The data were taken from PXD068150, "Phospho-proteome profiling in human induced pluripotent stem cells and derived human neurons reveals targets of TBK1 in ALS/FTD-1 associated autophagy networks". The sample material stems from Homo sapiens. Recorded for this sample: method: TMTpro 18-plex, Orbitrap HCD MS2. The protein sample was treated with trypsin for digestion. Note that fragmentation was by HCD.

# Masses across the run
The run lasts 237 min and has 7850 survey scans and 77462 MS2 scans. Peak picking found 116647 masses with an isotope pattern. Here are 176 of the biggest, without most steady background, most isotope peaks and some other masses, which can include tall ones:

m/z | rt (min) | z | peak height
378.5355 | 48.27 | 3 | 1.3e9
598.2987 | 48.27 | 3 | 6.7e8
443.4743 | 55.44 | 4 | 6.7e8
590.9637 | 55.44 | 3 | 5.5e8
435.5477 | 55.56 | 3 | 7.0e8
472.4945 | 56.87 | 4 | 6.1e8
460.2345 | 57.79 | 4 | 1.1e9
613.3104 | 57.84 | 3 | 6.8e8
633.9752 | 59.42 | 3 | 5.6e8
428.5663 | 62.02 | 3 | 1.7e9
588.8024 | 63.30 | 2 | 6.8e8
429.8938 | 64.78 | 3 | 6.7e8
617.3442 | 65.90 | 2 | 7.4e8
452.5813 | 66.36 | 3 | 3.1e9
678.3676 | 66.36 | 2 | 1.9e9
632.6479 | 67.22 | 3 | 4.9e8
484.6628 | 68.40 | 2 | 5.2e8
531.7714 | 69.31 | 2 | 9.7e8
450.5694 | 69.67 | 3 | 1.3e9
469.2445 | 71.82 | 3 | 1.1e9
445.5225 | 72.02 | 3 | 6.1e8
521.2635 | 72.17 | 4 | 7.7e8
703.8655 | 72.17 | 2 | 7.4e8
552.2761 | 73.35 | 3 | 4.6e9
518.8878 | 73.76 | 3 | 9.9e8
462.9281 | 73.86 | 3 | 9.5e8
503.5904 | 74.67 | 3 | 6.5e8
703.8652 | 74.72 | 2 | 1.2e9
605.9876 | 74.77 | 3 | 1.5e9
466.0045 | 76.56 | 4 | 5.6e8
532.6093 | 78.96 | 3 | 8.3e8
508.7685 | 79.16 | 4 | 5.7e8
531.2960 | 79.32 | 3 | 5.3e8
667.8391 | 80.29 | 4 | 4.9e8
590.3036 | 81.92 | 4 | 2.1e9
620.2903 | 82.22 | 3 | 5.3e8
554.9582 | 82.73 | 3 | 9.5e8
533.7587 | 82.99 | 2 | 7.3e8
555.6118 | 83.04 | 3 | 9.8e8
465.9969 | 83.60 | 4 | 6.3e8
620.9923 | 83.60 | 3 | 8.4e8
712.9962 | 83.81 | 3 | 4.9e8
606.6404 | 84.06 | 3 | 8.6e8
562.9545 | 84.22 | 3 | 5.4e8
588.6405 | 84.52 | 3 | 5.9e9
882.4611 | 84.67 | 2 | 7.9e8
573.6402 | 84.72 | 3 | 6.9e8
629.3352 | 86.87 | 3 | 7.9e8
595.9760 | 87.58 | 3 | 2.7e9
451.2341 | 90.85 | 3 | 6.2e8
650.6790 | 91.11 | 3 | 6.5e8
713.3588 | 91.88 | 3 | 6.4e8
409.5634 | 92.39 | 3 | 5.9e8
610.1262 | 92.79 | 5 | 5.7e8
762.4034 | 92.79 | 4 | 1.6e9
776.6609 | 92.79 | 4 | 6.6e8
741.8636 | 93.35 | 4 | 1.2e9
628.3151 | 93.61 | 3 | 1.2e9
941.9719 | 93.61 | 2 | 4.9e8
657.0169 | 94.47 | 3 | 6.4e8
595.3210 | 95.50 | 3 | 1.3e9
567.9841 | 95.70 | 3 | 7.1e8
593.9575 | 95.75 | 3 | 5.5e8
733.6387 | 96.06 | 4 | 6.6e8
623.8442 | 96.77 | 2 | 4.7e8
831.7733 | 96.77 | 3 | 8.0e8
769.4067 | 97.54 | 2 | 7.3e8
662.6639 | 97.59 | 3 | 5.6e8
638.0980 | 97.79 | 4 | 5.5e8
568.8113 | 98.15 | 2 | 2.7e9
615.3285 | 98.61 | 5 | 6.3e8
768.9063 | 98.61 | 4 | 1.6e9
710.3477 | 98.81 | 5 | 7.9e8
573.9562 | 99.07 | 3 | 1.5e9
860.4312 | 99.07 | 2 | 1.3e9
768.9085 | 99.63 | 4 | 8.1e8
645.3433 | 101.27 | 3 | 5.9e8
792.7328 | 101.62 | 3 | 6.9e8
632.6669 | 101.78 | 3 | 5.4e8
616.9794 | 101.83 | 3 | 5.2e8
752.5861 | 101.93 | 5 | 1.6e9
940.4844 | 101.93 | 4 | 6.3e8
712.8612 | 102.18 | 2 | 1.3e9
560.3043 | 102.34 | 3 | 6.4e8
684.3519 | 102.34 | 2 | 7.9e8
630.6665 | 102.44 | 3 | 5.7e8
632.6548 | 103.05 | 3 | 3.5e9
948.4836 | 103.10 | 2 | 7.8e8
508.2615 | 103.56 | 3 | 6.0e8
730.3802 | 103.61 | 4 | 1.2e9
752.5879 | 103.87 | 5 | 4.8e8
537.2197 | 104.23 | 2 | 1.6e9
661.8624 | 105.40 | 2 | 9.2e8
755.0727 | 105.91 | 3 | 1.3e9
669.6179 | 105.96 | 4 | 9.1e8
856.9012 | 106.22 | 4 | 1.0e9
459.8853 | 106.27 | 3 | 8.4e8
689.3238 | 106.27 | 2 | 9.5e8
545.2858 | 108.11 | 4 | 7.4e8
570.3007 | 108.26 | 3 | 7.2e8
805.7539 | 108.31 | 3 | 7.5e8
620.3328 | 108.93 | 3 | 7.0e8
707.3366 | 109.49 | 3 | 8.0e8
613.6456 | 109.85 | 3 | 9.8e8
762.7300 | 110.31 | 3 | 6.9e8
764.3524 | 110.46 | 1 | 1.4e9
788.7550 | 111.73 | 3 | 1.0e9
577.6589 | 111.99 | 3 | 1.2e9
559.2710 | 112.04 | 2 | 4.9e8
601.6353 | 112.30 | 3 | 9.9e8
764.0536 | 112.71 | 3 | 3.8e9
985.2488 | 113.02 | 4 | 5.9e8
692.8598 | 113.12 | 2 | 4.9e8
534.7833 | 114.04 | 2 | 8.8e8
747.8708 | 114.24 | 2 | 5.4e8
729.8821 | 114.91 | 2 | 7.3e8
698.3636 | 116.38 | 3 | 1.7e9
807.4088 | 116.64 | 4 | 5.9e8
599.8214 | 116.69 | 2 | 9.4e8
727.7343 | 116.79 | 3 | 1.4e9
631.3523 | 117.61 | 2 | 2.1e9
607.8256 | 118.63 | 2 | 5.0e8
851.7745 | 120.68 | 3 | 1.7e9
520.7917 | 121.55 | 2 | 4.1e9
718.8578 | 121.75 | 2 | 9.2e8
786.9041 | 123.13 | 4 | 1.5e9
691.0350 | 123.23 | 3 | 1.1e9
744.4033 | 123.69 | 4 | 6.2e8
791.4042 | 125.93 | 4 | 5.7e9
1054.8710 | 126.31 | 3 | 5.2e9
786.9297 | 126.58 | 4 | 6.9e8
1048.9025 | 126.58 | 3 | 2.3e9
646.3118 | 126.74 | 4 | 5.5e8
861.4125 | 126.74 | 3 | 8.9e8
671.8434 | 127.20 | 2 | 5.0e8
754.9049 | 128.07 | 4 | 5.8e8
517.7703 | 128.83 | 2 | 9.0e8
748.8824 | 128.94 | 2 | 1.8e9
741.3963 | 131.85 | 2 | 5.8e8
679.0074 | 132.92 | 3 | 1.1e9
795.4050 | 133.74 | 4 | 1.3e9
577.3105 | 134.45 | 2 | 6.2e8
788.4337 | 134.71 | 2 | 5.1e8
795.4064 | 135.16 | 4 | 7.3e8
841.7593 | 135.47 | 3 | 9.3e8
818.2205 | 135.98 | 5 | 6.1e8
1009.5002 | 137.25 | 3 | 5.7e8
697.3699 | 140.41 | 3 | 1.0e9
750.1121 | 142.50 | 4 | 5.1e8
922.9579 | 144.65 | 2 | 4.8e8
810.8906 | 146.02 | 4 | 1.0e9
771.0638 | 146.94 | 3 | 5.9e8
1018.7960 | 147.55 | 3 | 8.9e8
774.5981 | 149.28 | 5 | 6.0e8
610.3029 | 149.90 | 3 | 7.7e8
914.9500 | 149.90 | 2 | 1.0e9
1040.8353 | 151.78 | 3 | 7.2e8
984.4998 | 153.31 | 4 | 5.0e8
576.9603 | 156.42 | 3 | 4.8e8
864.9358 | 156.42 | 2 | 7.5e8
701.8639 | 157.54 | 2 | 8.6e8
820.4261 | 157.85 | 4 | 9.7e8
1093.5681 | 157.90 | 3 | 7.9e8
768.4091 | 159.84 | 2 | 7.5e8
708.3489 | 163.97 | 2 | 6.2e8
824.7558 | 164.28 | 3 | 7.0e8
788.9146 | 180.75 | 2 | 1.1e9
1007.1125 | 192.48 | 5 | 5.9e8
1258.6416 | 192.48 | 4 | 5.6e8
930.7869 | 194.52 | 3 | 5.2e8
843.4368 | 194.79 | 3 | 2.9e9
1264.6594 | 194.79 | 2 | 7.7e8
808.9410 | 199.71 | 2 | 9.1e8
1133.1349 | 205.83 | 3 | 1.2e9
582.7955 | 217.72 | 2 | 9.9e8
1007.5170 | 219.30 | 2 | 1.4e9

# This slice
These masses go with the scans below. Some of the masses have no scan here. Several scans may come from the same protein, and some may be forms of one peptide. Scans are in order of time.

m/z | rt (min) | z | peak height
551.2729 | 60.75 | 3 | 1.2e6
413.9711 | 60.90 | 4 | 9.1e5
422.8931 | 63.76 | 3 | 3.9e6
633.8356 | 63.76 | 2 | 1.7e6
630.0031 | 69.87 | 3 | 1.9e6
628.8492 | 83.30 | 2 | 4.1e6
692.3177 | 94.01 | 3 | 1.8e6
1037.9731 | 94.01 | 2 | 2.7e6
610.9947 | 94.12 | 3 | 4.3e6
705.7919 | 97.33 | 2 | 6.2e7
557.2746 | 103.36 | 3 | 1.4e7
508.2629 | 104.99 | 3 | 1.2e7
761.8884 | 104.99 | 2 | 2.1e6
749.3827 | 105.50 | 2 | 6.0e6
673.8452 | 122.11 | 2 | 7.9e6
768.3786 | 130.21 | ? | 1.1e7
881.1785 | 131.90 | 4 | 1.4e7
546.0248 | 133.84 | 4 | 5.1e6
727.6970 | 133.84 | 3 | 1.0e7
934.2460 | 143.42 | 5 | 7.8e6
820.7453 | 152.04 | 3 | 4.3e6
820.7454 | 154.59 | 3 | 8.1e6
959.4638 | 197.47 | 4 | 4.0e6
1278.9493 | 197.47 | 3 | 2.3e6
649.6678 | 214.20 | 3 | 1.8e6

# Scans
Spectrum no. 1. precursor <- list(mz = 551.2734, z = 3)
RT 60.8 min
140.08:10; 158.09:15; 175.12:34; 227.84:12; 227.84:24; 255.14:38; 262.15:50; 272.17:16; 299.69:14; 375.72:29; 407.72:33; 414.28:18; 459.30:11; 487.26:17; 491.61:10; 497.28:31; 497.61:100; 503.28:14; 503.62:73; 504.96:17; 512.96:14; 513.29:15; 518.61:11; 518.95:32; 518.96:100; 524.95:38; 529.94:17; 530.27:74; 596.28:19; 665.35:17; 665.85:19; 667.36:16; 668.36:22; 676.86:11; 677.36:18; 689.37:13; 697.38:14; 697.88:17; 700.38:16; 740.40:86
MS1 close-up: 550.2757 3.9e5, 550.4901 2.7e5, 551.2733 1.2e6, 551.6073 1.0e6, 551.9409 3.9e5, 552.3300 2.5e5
Likeliest peptide: [TMTpro]-HRM[Oxidation]S[Phospho]PGVAGSPR
Confidence: 0.90
Could also be: none
Fragment ions: y_1-NH3 (158.09) | y_1 (175.12) | y_2-NH3 (255.14) | y_2 (272.17) | b_2++ (299.69) | b_4-H3PO4++ (407.72) | a_1 (414.28) | y_5 (487.26) | parent-H3PO4+++ (518.61) | parent-CH4SO+++ (529.94) | y_8 (740.40)

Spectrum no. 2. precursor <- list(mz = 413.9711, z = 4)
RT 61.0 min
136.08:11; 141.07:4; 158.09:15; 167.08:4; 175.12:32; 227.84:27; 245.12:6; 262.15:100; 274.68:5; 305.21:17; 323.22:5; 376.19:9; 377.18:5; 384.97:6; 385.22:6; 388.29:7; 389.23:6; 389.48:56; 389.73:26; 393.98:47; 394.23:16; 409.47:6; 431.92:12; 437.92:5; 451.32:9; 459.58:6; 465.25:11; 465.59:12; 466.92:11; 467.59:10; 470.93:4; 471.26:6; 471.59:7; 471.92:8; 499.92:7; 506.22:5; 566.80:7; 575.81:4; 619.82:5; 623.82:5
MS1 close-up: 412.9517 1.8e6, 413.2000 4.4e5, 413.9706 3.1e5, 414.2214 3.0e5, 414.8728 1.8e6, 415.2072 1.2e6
Likeliest peptide: [TMTpro]-SRS[Phospho]K[TMTpro]EDSR
Confidence: 0.60
Could also be: [TMTpro]-S[Phospho]RSK[TMTpro]EDSR [0.35]
Fragment ions for the first candidate: y_1-NH3 (158.09) | y_1 (175.12) | y_2-NH3 (245.12) | y_2 (262.15) | b_2++ (274.68) | tag ion (305.21) | y_3 (377.18) | parent-H3PO4++++ (389.48) | parent-H3PO4++++ isotope (389.73) | parent-H2O++++ (409.47) | y_4 (506.22)

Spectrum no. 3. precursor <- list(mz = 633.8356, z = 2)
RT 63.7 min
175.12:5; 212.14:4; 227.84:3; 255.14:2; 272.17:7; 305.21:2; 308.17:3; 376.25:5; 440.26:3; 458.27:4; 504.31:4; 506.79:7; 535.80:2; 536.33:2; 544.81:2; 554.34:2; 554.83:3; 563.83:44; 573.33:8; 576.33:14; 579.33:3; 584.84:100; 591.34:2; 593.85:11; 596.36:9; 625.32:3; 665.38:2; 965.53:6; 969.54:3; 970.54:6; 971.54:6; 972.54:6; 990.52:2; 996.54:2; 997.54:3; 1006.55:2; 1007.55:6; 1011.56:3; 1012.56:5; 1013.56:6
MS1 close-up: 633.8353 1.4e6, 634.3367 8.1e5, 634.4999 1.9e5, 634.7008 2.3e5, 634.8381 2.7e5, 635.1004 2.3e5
Likeliest peptide: [TMTpro]-AQS[Phospho]PARPR
Confidence: 0.99
Could also be: none
Fragment ions: y_1 (175.12) | y_2-NH3 (255.14) | y_2 (272.17) | tag ion (305.21) | b_1 (376.25) | b_2 (504.31) | b_3-H3PO4 (573.33) | y_5-NH3 (579.33) | parent-H3PO4++ (584.84) | y_5 (596.36) | parent-NH3++ (625.32) | y_6-H3PO4 (665.38)

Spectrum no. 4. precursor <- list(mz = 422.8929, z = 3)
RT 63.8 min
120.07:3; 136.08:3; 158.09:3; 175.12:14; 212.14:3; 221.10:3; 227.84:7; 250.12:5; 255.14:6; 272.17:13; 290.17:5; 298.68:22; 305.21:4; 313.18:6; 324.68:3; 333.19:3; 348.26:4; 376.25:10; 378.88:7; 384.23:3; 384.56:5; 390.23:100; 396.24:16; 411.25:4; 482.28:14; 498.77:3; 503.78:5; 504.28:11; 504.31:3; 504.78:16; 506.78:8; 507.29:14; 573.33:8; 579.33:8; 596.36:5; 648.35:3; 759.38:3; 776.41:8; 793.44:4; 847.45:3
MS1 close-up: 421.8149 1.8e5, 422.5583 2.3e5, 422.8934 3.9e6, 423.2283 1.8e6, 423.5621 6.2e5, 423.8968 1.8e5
Same neutral mass as scan 3, at another charge and at about the same time. The peaks in common include that scan's b_1, b_2, y_1, y_2 and y_5.
Likeliest peptide: [TMTpro]-AQS[Phospho]PARPR
Confidence: 0.99
Could also be: none
Fragment ions: y_1-NH3 (158.09) | y_1 (175.12) | y_2-NH3 (255.14) | y_2 (272.17) | y_5-NH3++ (290.17) | y_5++ (298.68) | tag ion (305.21) | y_6-H3PO4++ (333.19) | a_1 (348.26) | b_1 (376.25) | parent-H3PO4+++ (390.23) | y_3-NH3 (411.25) | y_4-NH3 (482.28) | b_2 (504.31) | b_3-H3PO4 (573.33) | y_5-NH3 (579.33) | y_5 (596.36) | y_7-H3PO4 (793.44)

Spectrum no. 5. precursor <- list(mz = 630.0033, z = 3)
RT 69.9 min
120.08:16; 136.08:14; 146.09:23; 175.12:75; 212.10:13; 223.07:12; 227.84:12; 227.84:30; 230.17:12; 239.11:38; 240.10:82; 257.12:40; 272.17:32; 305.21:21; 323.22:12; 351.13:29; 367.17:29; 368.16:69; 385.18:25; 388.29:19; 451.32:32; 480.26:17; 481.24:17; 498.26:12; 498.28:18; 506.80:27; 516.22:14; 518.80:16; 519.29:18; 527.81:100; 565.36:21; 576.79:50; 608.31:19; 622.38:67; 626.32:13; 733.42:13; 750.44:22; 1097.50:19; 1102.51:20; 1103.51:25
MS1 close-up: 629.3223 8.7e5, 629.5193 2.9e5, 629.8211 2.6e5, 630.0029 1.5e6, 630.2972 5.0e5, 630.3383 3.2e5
Likeliest peptide: QQQLQQQQQQGNK[TMTpro]
Confidence: 0.99
Could also be: none
Fragment ions: b_2-H2O (239.11) | b_2-NH3 (240.10) | b_2 (257.12) | tag ion (305.21) | b_3-H2O (367.17) | b_3-NH3 (368.16) | b_3 (385.18) | y_1 (451.32) | b_4-H2O (480.26) | b_4-NH3 (481.24) | b_4 (498.26) | y_2 (565.36) | b_5-H2O (608.31) | y_3 (622.38) | b_5 (626.32) | y_4-NH3 (733.42) | y_4 (750.44)

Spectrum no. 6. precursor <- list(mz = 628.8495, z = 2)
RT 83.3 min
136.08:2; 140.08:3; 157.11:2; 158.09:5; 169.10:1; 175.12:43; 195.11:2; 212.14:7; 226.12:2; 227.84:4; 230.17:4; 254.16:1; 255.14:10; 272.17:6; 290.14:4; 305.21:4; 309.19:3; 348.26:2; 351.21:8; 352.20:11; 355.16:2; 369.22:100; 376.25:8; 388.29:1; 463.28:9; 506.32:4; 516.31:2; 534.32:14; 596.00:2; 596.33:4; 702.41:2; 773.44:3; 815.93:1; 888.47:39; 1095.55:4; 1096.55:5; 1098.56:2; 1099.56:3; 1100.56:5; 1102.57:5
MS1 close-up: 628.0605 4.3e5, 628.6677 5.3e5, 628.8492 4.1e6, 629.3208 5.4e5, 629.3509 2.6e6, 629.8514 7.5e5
Likeliest peptide: [TMTpro]-ASAPAADPPR
Confidence: 0.99
Could also be: none
Fragment ions: y_1-H2O (157.11) | y_1-NH3 (158.09) | internal-AP (169.10) | y_1 (175.12) | internal-PP (195.11) | y_2-H2O (254.16) | y_2-NH3 (255.14) | y_2 (272.17) | tag ion (305.21) | a_1 (348.26) | y_3-H2O (351.21) | y_3-NH3 (352.20) | internal-PAAD (355.16) | y_3 (369.22) | b_1 (376.25) | b_2 (463.28) | a_3 (506.32) | b_3-H2O (516.31) | b_3 (534.32) | b_5 (702.41) | b_6 (773.44) | b_7 (888.47)

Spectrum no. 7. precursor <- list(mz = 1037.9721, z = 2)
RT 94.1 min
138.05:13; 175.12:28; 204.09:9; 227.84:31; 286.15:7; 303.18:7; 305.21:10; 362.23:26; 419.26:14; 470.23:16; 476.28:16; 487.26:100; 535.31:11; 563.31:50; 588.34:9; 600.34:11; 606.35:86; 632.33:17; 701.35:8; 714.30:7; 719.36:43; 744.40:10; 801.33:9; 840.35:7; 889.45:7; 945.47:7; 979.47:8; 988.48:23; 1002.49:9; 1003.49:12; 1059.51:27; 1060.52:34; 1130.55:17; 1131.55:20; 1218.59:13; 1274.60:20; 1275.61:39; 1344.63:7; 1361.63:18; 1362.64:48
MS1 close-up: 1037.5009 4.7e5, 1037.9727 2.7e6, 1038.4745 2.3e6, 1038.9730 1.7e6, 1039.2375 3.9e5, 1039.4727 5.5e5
Likeliest peptide: [TMTpro]-GGGSC[Trioxidation]SGSAGGGGSGSLPSQR
Confidence: 0.90
Could also be: none
Fragment ions: y_1 (175.12) | y_2-NH3 (286.15) | y_2 (303.18) | tag ion (305.21) | b_1 (362.23) | b_2 (419.26) | y_4-NH3 (470.23) | b_3 (476.28) | y_4 (487.26) | a_4 (535.31) | b_4 (563.31) | y_5 (600.34) | b_5 (714.30) | y_7 (744.40) | b_6 (801.33) | b_7-H2O (840.35) | y_10 (945.47) | y_11 (1002.49) | y_11 isotope (1003.49) | y_12 (1059.51) | y_12 isotope (1060.52) | y_13 (1130.55) | y_13 isotope (1131.55) | y_15 (1274.60) | y_16 (1361.63)

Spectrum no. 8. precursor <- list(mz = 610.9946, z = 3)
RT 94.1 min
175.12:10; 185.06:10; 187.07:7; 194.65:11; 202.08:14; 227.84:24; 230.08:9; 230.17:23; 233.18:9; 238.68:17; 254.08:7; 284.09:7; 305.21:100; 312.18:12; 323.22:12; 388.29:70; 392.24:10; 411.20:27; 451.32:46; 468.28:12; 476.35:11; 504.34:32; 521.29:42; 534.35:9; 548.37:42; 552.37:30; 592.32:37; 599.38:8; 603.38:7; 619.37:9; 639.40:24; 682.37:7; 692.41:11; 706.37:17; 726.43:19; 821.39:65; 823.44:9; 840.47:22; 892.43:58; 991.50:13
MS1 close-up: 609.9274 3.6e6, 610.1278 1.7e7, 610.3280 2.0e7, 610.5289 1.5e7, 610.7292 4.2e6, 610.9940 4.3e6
Likeliest peptide: [TMTpro]-SEANDAVNSSTK[TMTpro]
Confidence: 0.99
Could also be: none
Fragment ions: internal-DA (187.07) | internal-NS (202.08) | internal-ND (230.08) | tag ion (305.21) | b_1 (392.24) | y_1 (451.32) | b_2 (521.29) | y_2-H2O (534.35) | y_2 (552.37) | b_3 (592.32) | y_3 (639.40) | b_4 (706.37) | y_4 (726.43) | b_5 (821.39) | y_5-NH3 (823.44) | y_5 (840.47) | b_6 (892.43) | b_7 (991.50)

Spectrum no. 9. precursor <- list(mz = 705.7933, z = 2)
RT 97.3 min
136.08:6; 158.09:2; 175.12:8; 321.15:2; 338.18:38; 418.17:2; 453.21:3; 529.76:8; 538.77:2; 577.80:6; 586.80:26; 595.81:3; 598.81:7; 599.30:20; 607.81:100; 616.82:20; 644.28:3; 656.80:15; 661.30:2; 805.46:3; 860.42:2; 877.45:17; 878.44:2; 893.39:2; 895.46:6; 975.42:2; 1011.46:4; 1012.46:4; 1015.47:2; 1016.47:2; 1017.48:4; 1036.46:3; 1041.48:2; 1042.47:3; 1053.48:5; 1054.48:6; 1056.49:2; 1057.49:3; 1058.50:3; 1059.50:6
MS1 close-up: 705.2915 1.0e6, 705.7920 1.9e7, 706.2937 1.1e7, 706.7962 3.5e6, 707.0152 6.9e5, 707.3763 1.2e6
Likeliest peptide: [TMTpro]-S[Phospho]YS[Phospho]RDYR
Confidence: 0.30
Could also be: [TMTpro]-S[Phospho]Y[Phospho]SRDYR [0.15]; [TMTpro]-SY[Phospho]S[Phospho]RDYR [0.10]
Fragment ions for the first candidate: Y immonium (136.08) | y_1-NH3 (158.09) | y_1 (175.12) | y_2-NH3 (321.15) | y_2 (338.18) | y_3 (453.21) | parent-H3PO4++ (656.80) | b_5-H3PO4 (975.42)

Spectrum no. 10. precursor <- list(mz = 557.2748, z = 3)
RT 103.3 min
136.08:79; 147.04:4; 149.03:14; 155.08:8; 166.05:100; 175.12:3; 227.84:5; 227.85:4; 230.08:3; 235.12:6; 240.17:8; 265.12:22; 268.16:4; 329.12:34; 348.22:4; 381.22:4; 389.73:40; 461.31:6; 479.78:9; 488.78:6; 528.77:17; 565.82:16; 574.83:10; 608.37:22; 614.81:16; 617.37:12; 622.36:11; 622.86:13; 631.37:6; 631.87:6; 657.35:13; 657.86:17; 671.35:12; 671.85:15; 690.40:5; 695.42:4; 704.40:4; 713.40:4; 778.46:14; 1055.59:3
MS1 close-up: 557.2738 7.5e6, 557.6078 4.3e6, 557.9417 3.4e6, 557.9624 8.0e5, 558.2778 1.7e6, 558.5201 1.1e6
Likeliest peptide: [TMTpro]-RPHT[Phospho]PTPGIYM[Oxidation]
Confidence: 0.98
Could also be: none
Fragment ions: Y immonium (136.08) | internal-PG (155.08) | y_1 (166.05) | internal-PH (235.12) | y_2-CH4SO (265.12) | internal-PGI (268.16) | y_2 (329.12) | b_3++ (348.22) | b_4-H3PO4++ (389.73) | b_1 (461.31) | b_6-H3PO4++ (488.78) | b_6-H2O++ (528.77) | b_8-H3PO4++ (565.82) | b_8++ (614.81) | b_9-H3PO4++ (622.36) | b_9-H3PO4++ isotope (622.86) | b_9++ (671.35) | b_9++ isotope (671.85) | b_3 (695.42) | b_4-H3PO4 (778.46)

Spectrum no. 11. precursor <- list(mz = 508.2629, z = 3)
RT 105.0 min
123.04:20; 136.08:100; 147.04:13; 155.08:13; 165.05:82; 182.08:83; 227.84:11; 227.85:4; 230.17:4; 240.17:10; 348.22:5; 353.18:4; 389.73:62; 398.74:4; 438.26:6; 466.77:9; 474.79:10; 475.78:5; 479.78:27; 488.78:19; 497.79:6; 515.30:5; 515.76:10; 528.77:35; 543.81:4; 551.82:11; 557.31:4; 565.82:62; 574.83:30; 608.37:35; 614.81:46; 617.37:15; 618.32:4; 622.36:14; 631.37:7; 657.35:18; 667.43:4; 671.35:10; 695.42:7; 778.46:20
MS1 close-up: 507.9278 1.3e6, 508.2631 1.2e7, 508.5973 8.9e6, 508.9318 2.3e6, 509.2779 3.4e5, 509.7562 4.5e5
Relative to scan 10, this peptide measures about 147.04 Da lighter. Recurring here: scan 10's b_3, b_3++, b_8++ and b_9++. Shifted by that mass: scan 10's y_2 to 182.08 (y_1 here).
Likeliest peptide: [TMTpro]-RPHT[Phospho]PTPGIY
Confidence: 0.95
Could also be: none
Fragment ions: Y immonium (136.08) | internal-PG (155.08) | y_1 (182.08) | b_3++ (348.22) | internal-PTPG (353.18) | b_4-H3PO4++ (389.73) | b_5-H3PO4++ (438.26) | b_6-H3PO4++ (488.78) | b_6-H2O++ (528.77) | b_8-H3PO4++ (565.82) | b_8++ (614.81) | b_9-H3PO4++ (622.36) | a_3 (667.43) | b_9++ (671.35) | b_3 (695.42) | b_4-H3PO4 (778.46)

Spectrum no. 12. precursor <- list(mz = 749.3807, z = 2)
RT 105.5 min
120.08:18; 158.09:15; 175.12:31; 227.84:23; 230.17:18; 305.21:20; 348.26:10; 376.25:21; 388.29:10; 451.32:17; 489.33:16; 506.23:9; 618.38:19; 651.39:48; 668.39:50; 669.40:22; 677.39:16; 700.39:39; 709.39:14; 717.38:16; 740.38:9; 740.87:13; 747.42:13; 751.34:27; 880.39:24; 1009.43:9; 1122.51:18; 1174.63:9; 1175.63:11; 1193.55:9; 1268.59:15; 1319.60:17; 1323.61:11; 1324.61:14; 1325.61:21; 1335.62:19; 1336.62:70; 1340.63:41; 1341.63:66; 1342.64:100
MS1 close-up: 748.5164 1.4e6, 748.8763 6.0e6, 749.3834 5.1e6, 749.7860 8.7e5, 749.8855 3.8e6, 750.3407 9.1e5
Likeliest peptide: [TMTpro]-ALEENNNFSR
Confidence: 0.99
Could also be: none
Fragment ions: F immonium (120.08) | y_1-NH3 (158.09) | y_1 (175.12) | tag ion (305.21) | a_1 (348.26) | b_1 (376.25) | b_2 (489.33) | y_4-NH3 (506.23) | b_3 (618.38) | parent-H2O++ (740.38) | parent-NH3++ (740.87) | b_4 (747.42) | y_6 (751.34) | y_7 (880.39) | y_8 (1009.43) | y_9 (1122.51)

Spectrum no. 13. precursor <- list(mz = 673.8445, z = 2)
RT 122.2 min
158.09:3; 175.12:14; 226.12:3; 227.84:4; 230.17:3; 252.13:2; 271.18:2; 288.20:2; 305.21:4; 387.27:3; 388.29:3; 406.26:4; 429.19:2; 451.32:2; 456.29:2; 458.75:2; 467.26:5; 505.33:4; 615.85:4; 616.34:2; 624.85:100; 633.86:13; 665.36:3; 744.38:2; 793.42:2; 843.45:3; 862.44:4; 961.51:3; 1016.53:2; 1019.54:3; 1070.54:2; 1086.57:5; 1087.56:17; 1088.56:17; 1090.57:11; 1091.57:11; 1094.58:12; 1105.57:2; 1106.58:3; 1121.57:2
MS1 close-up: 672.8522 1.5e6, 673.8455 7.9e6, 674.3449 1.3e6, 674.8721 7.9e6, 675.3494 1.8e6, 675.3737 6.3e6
Likeliest peptide: [TMTpro]-TVC[Carbamidomethyl]QS[Phospho]VLR
Confidence: 0.98
Could also be: none
Fragment ions: y_1-NH3 (158.09) | y_1 (175.12) | y_2-NH3 (271.18) | y_2 (288.20) | tag ion (305.21) | y_3 (387.27) | b_1 (406.26) | y_4-H3PO4 (456.29) | b_2 (505.33) | parent-H3PO4++ (624.85) | b_3 (665.36) | y_6-H3PO4 (744.38) | b_4 (793.42) | y_7-H3PO4 (843.45) | b_5-H3PO4 (862.44) | b_6-H3PO4 (961.51)

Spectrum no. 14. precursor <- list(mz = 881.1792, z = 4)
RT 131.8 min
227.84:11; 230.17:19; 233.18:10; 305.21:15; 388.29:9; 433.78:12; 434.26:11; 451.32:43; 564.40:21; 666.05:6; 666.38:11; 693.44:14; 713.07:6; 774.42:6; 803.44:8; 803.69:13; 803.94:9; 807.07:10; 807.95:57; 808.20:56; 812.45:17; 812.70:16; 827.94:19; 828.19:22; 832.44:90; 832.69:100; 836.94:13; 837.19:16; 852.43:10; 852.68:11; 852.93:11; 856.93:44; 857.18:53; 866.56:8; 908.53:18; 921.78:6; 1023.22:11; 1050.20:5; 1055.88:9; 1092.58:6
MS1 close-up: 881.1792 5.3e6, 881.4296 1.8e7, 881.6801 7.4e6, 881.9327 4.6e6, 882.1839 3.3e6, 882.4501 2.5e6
Likeliest peptide: [TMTpro]-EK[TMTpro]PNS[Phospho]GGTK[TMTpro]S[Phospho]DSAS[Phospho]DSQEIK[TMTpro]
Confidence: 0.20
Could also be: [TMTpro]-EK[TMTpro]PNS[Phospho]GGTK[TMTpro]SDS[Phospho]AS[Phospho]DSQEIK[TMTpro] [0.15]; [TMTpro]-EK[TMTpro]PNSGGTK[TMTpro]S[Phospho]DS[Phospho]AS[Phospho]DSQEIK[TMTpro] [0.15]; [TMTpro]-EK[TMTpro]PNS[Phospho]GGT[Phospho]K[TMTpro]SDSAS[Phospho]DSQEIK[TMTpro] [0.10]
Fragment ions for the first candidate: tag ion (305.21) | b_2++ (433.78) | b_1 (434.26) | y_1 (451.32) | y_2 (564.40) | y_3 (693.44) | b_2 (866.56) | y_5 (908.53) | y_7-H3PO4 (1092.58)

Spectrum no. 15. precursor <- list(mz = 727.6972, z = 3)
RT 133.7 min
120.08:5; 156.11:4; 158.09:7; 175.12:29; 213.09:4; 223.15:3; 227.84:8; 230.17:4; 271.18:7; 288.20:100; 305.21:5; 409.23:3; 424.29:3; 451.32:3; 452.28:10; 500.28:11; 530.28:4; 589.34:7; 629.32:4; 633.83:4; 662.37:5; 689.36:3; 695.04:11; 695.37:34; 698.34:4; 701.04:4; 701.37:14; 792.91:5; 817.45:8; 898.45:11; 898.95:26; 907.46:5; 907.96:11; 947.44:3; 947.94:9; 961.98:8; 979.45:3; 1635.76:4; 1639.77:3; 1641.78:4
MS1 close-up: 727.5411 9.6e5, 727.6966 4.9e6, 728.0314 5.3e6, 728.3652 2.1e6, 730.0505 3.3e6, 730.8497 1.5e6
Likeliest peptide: [TMTpro]-FHLDQNIGRS[Phospho]EPDLR
Confidence: 0.99
Could also be: none
Fragment ions: F immonium (120.08) | y_1-NH3 (158.09) | y_1 (175.12) | internal-PD (213.09) | y_2-NH3 (271.18) | y_2 (288.20) | tag ion (305.21) | b_4++ (409.23) | a_1 (424.29) | b_1 (452.28) | y_4 (500.28) | b_6++ (530.28) | b_2 (589.34) | y_5 (629.32) | y_11-H3PO4++ (633.83) | parent-H3PO4+++ (695.04) | y_6-H3PO4 (698.34) | b_4 (817.45) | b_13-H3PO4++ (898.45) | b_13++ (947.44)

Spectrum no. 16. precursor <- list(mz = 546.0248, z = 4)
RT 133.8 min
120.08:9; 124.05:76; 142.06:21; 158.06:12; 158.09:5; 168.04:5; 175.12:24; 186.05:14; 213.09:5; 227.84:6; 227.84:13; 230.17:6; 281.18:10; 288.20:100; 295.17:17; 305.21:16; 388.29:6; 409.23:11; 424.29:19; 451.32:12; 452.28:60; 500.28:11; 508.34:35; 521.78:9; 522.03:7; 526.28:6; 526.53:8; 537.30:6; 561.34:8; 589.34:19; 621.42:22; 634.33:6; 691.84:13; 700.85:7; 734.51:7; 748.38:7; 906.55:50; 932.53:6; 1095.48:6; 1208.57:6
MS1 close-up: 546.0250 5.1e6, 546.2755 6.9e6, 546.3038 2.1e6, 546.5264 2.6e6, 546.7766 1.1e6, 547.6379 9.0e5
The same neutral mass as scan 15, in a different charge state and at about the same time. Recurring here: that scan's b_1, b_2, b_4++, y_1, y_2 and y_4.
Likeliest peptide: [TMTpro]-FHLDQNIGRS[Phospho]EPDLR
Confidence: 0.90
Could also be: none
Fragment ions: F immonium (120.08) | y_1-NH3 (158.09) | y_1 (175.12) | internal-PD (213.09) | y_2 (288.20) | b_2++ (295.17) | tag ion (305.21) | b_4++ (409.23) | a_1 (424.29) | b_1 (452.28) | y_4 (500.28) | a_2 (561.34) | b_2 (589.34)

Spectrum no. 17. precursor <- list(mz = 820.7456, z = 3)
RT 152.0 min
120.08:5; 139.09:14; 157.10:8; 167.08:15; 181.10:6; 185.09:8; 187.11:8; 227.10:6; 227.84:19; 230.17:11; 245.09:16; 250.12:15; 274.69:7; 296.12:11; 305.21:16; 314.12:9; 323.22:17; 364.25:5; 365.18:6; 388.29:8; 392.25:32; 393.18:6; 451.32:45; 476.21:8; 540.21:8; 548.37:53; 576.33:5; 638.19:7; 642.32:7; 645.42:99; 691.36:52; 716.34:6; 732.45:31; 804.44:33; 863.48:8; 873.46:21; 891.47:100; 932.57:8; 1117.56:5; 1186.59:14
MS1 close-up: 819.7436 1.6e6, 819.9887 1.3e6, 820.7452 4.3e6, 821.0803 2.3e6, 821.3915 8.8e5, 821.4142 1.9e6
Likeliest peptide: [TMTpro]-SPSDLSPES[Phospho]PM[Oxidation]LSSPPK[TMTpro]
Confidence: 0.98
Could also be: none
Fragment ions: internal-PS-CO (157.10) | internal-PS-H2O (167.08) | internal-PS (185.09) | internal-PE (227.10) | internal-PM[Oxidation] (245.09) | y_2++ (274.69) | tag ion (305.21) | y_3++ (323.22) | a_1 (364.25) | b_1 (392.25) | y_1 (451.32) | y_2 (548.37) | b_3 (576.33) | internal-PES[Phospho]PM[Oxidation] (638.19) | y_3 (645.42) | b_4 (691.36) | y_4 (732.45) | b_5 (804.44) | a_6 (863.48) | b_6-H2O (873.46) | b_6 (891.47) | y_6 (932.57) | b_8 (1117.56) | b_9-H3PO4 (1186.59)

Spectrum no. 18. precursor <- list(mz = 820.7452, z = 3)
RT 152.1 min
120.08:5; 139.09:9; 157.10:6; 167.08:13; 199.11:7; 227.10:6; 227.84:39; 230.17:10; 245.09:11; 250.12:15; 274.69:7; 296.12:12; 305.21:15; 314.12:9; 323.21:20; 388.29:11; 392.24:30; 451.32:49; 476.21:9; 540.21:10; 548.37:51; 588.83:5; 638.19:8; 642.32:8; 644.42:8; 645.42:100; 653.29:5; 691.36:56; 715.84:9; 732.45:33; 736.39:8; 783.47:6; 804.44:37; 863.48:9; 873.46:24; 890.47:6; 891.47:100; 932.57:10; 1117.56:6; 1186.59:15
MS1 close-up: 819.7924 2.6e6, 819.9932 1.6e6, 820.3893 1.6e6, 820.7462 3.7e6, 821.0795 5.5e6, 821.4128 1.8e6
The same precursor as scan 17 and at about the same time. Recurring here: scan 17's b_8, y_1, y_2, y_2++, y_3, y_3++, y_4 and y_6.
Likeliest peptide: [TMTpro]-SPSDLSPES[Phospho]PM[Oxidation]LSSPPK[TMTpro]
Confidence: 0.99
Could also be: none
Fragment ions: internal-PE-CO (199.11) | internal-PE (227.10) | internal-PM[Oxidation] (245.09) | y_2++ (274.69) | tag ion (305.21) | y_3++ (323.21) | b_1 (392.24) | y_1 (451.32) | y_2 (548.37) | y_8++ (588.83) | internal-PES[Phospho]PM[Oxidation] (638.19) | y_3 (645.42) | b_4 (691.36) | y_4 (732.45) | y_11-H3PO4++ (736.39) | b_5 (804.44) | a_6 (863.48) | b_6-H2O (873.46) | b_6 (891.47) | y_6 (932.57) | b_8 (1117.56) | b_9-H3PO4 (1186.59)

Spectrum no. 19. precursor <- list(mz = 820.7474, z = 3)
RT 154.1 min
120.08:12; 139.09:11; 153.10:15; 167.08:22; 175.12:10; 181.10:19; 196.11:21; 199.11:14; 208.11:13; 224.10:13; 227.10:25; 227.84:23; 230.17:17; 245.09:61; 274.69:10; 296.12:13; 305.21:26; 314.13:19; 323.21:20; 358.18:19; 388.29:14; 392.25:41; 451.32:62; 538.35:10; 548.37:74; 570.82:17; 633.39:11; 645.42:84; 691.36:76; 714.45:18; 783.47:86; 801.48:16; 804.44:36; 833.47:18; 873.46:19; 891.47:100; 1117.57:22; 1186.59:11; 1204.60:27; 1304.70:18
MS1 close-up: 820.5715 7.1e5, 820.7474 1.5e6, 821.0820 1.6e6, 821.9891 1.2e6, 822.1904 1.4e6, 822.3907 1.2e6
The same precursor as scan 17, but 2 min later. A modification may sit on another residue here, which would move the fragments between the two sites. The peaks in common include scan 17's b_5, b_6, b_8, y_1, y_2, y_2++, y_3 and y_3++.
Likeliest peptide: [TMTpro]-SPSDLSPESPM[Oxidation]LSS[Phospho]PPK[TMTpro]
Confidence: 0.95
Could also be: none
Fragment ions: internal-PE-CO (199.11) | internal-PE (227.10) | internal-PM[Oxidation] (245.09) | y_2++ (274.69) | internal-SPE-H2O (296.12) | tag ion (305.21) | internal-SPE (314.13) | y_3++ (323.21) | internal-PM[Oxidation]L (358.18) | b_1 (392.25) | y_1 (451.32) | y_2 (548.37) | y_3 (645.42) | b_4 (691.36) | y_4-H3PO4 (714.45) | y_5-H3PO4 (801.48) | b_5 (804.44) | b_6-H2O (873.46) | b_6 (891.47) | b_8 (1117.57) | b_9-H2O (1186.59) | b_9 (1204.60)

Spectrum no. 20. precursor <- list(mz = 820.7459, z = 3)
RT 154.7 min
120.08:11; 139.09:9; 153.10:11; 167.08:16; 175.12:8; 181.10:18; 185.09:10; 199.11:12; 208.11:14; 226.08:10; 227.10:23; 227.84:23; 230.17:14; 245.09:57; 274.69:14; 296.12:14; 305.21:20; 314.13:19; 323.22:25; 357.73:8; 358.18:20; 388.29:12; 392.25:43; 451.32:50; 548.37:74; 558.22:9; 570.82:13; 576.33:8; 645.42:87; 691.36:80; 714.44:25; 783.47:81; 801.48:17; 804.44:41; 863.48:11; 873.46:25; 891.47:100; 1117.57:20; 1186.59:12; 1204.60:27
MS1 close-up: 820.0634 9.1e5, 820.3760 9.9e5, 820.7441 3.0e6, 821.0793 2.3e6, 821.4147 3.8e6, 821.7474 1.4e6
Same precursor as scan 17, but 3 min later. A modification may sit on another residue here, which would move the fragments between the two sites. Recurring here: that scan's b_5, b_6, b_8, y_1, y_2, y_2++, y_3 and y_3++.
Likeliest peptide: [TMTpro]-SPSDLSPESPM[Oxidation]LSS[Phospho]PPK[TMTpro]
Confidence: 0.98
Could also be: none
Fragment ions: internal-PS-H2O (167.08) | internal-PS (185.09) | internal-PE-CO (199.11) | internal-PE (227.10) | internal-PM[Oxidation] (245.09) | y_2++ (274.69) | internal-SPE-H2O (296.12) | tag ion (305.21) | internal-SPE (314.13) | y_3++ (323.22) | y_4-H3PO4++ (357.73) | internal-PM[Oxidation]L (358.18) | b_1 (392.25) | y_1 (451.32) | y_2 (548.37) | internal-PESPM[Oxidation] (558.22) | b_3 (576.33) | y_3 (645.42) | b_4 (691.36) | y_4-H3PO4 (714.44) | y_5-H3PO4 (801.48) | b_5 (804.44) | a_6 (863.48) | b_6-H2O (873.46) | b_6 (891.47) | b_8 (1117.57) | b_9-H2O (1186.59) | b_9 (1204.60)

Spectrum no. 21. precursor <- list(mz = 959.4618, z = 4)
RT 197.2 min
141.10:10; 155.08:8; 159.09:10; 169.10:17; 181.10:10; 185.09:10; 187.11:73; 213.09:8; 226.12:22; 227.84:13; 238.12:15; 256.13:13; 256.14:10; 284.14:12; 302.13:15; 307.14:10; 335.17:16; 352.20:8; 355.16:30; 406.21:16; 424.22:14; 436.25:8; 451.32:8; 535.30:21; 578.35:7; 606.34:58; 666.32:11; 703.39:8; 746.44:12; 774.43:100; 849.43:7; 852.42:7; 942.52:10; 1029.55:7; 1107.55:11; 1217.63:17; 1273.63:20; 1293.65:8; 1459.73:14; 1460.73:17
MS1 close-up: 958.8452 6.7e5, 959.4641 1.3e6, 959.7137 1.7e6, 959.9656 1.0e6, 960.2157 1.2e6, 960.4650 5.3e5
Likeliest peptide: [TMTpro]-TEAPAPASSTPQEPWPGPTAPS[Phospho]PTSRPPWAVDPA
Confidence: 0.85
Could also be: none
Fragment ions: internal-PG (155.08) | W immonium (159.09) | y_2-H2O (169.10) | internal-DP-CO (185.09) | y_2 (187.11) | internal-DP (213.09) | internal-PQ (226.12) | internal-PAS-H2O (238.12) | internal-PAS (256.13) | internal-PW-CO (256.14) | internal-PW (284.14) | y_3 (302.13) | internal-PQE (355.16) | internal-PAPAS (424.22) | b_2 (535.30) | a_3 (578.35) | b_3 (606.34) | internal-PPWAVD (666.32) | b_4 (703.39) | a_5 (746.44) | b_5 (774.43) | y_8 (852.42) | b_7 (942.52) | b_8 (1029.55) | b_10 (1217.63) | y_12 (1293.65) | y_14-H3PO4 (1459.73) | y_14-H3PO4 isotope (1460.73)

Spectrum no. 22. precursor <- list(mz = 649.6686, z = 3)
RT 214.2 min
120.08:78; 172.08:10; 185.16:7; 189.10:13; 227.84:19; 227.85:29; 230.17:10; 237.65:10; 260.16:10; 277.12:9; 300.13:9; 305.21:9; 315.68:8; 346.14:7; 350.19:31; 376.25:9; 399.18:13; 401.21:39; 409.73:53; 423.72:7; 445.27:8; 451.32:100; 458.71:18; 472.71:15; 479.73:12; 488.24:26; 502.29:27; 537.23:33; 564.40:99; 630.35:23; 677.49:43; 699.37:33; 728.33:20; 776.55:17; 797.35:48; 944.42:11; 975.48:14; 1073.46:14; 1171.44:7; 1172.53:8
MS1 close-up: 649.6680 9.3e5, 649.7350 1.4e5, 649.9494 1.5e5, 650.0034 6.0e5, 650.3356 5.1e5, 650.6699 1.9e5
Likeliest peptide: [TMTpro]-AS[Phospho]GQS[Phospho]FEVILK[TMTpro]
Confidence: 0.99
Could also be: none
Fragment ions: F immonium (120.08) | internal-FE (277.12) | tag ion (305.21) | b_1 (376.25) | b_2-H3PO4 (445.27) | y_1 (451.32) | b_3-H3PO4 (502.29) | y_2 (564.40) | b_4-H3PO4 (630.35) | y_3 (677.49) | b_4 (728.33) | y_4 (776.55) | b_5-H3PO4 (797.35) | b_6-H3PO4 (944.42) | b_7-H3PO4 (1073.46) | b_7 (1171.44) | b_8-H3PO4 (1172.53)

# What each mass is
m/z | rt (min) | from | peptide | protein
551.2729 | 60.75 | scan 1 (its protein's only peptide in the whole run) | [TMTpro]-HRM[Oxidation]S[Phospho]PGVAGSPR | NCOA2 (rests on one peptide)
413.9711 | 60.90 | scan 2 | [TMTpro]-SRS[Phospho]K[TMTpro]EDSR (site uncertain) | TRA2B
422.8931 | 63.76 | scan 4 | [TMTpro]-AQS[Phospho]PARPR | MTCL3
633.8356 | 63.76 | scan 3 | [TMTpro]-AQS[Phospho]PARPR | MTCL3
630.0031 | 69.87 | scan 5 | QQQLQQQQQQGNK[TMTpro] | MTCL3
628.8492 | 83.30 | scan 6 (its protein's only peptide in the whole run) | [TMTpro]-ASAPAADPPR | PDLIM7 (rests on one peptide)
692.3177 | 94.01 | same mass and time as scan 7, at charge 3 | [TMTpro]-GGGSC[Trioxidation]SGSAGGGGSGSLPSQR | CASC3
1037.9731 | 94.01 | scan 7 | [TMTpro]-GGGSC[Trioxidation]SGSAGGGGSGSLPSQR | CASC3
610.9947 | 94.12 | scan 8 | [TMTpro]-SEANDAVNSSTK[TMTpro] | CASC3
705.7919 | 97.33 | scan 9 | [TMTpro]-S[Phospho]YS[Phospho]RDYR (only a guess) | TRA2B, if the peptide is right
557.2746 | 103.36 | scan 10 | [TMTpro]-RPHT[Phospho]PTPGIYM[Oxidation] | TRA2B
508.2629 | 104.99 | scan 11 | [TMTpro]-RPHT[Phospho]PTPGIY | TRA2B
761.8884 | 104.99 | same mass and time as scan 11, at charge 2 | [TMTpro]-RPHT[Phospho]PTPGIY | TRA2B
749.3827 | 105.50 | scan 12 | [TMTpro]-ALEENNNFSR | STMN3
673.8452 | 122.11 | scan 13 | [TMTpro]-TVC[Carbamidomethyl]QS[Phospho]VLR | WWC2
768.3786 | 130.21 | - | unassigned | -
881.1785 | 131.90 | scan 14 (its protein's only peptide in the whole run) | [TMTpro]-EK[TMTpro]PNS[Phospho]GGTK[TMTpro]S[Phospho]DSAS[Phospho]DSQEIK[TMTpro] (only a guess) | NMT2, if the peptide is right (rests on one peptide)
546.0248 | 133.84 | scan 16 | [TMTpro]-FHLDQNIGRS[Phospho]EPDLR | WWC2
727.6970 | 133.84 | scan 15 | [TMTpro]-FHLDQNIGRS[Phospho]EPDLR | WWC2
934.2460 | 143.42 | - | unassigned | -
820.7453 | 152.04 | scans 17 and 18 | [TMTpro]-SPSDLSPES[Phospho]PM[Oxidation]LSSPPK[TMTpro] | STMN3
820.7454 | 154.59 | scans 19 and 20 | [TMTpro]-SPSDLSPESPM[Oxidation]LSS[Phospho]PPK[TMTpro] | STMN3
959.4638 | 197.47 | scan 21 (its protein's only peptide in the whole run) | [TMTpro]-TEAPAPASSTPQEPWPGPTAPS[Phospho]PTSRPPWAVDPA | PDLIM7 (rests on one peptide)
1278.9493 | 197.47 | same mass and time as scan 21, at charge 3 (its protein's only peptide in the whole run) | [TMTpro]-TEAPAPASSTPQEPWPGPTAPS[Phospho]PTSRPPWAVDPA | PDLIM7 (rests on one peptide)
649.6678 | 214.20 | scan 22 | [TMTpro]-AS[Phospho]GQS[Phospho]FEVILK[TMTpro] | STMN3

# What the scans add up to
- Scans 2, 10 and 11: 3 peptides of Transformer-2 protein homolog beta (TRA2B, P62995). These scans cover residues 37-44 and 198-208 of its 288 residues. Scan 9 may belong here too.
- Scans 3, 4 and 5: 2 peptides of Microtubule cross-linking factor 3 (MTCL3, Q5TF21). These scans cover residues 39-46 and 72-84 of its 947 residues.
- Scans 6 and 21: 2 peptides of PDZ and LIM domain protein 7 (PDLIM7, Q9NR12). These scans cover residues 94-103 and 196-229 of its 457 residues.
- Scans 7 and 8: 2 peptides of Protein CASC3 (CASC3, O15234). These scans cover residues 32-52 and 117-128 of its 703 residues.
- Scans 12, 17, 18, 19, 20 and 22: 3 peptides of Stathmin-3 (STMN3, Q9NZ72). These scans cover residues 49-76 and 121-130 of its 180 residues.
- Scans 13, 15 and 16: 2 peptides of Protein WWC2 (WWC2, Q6AWC2). These scans cover residues 253-267 and 1048-1055 of its 1192 residues.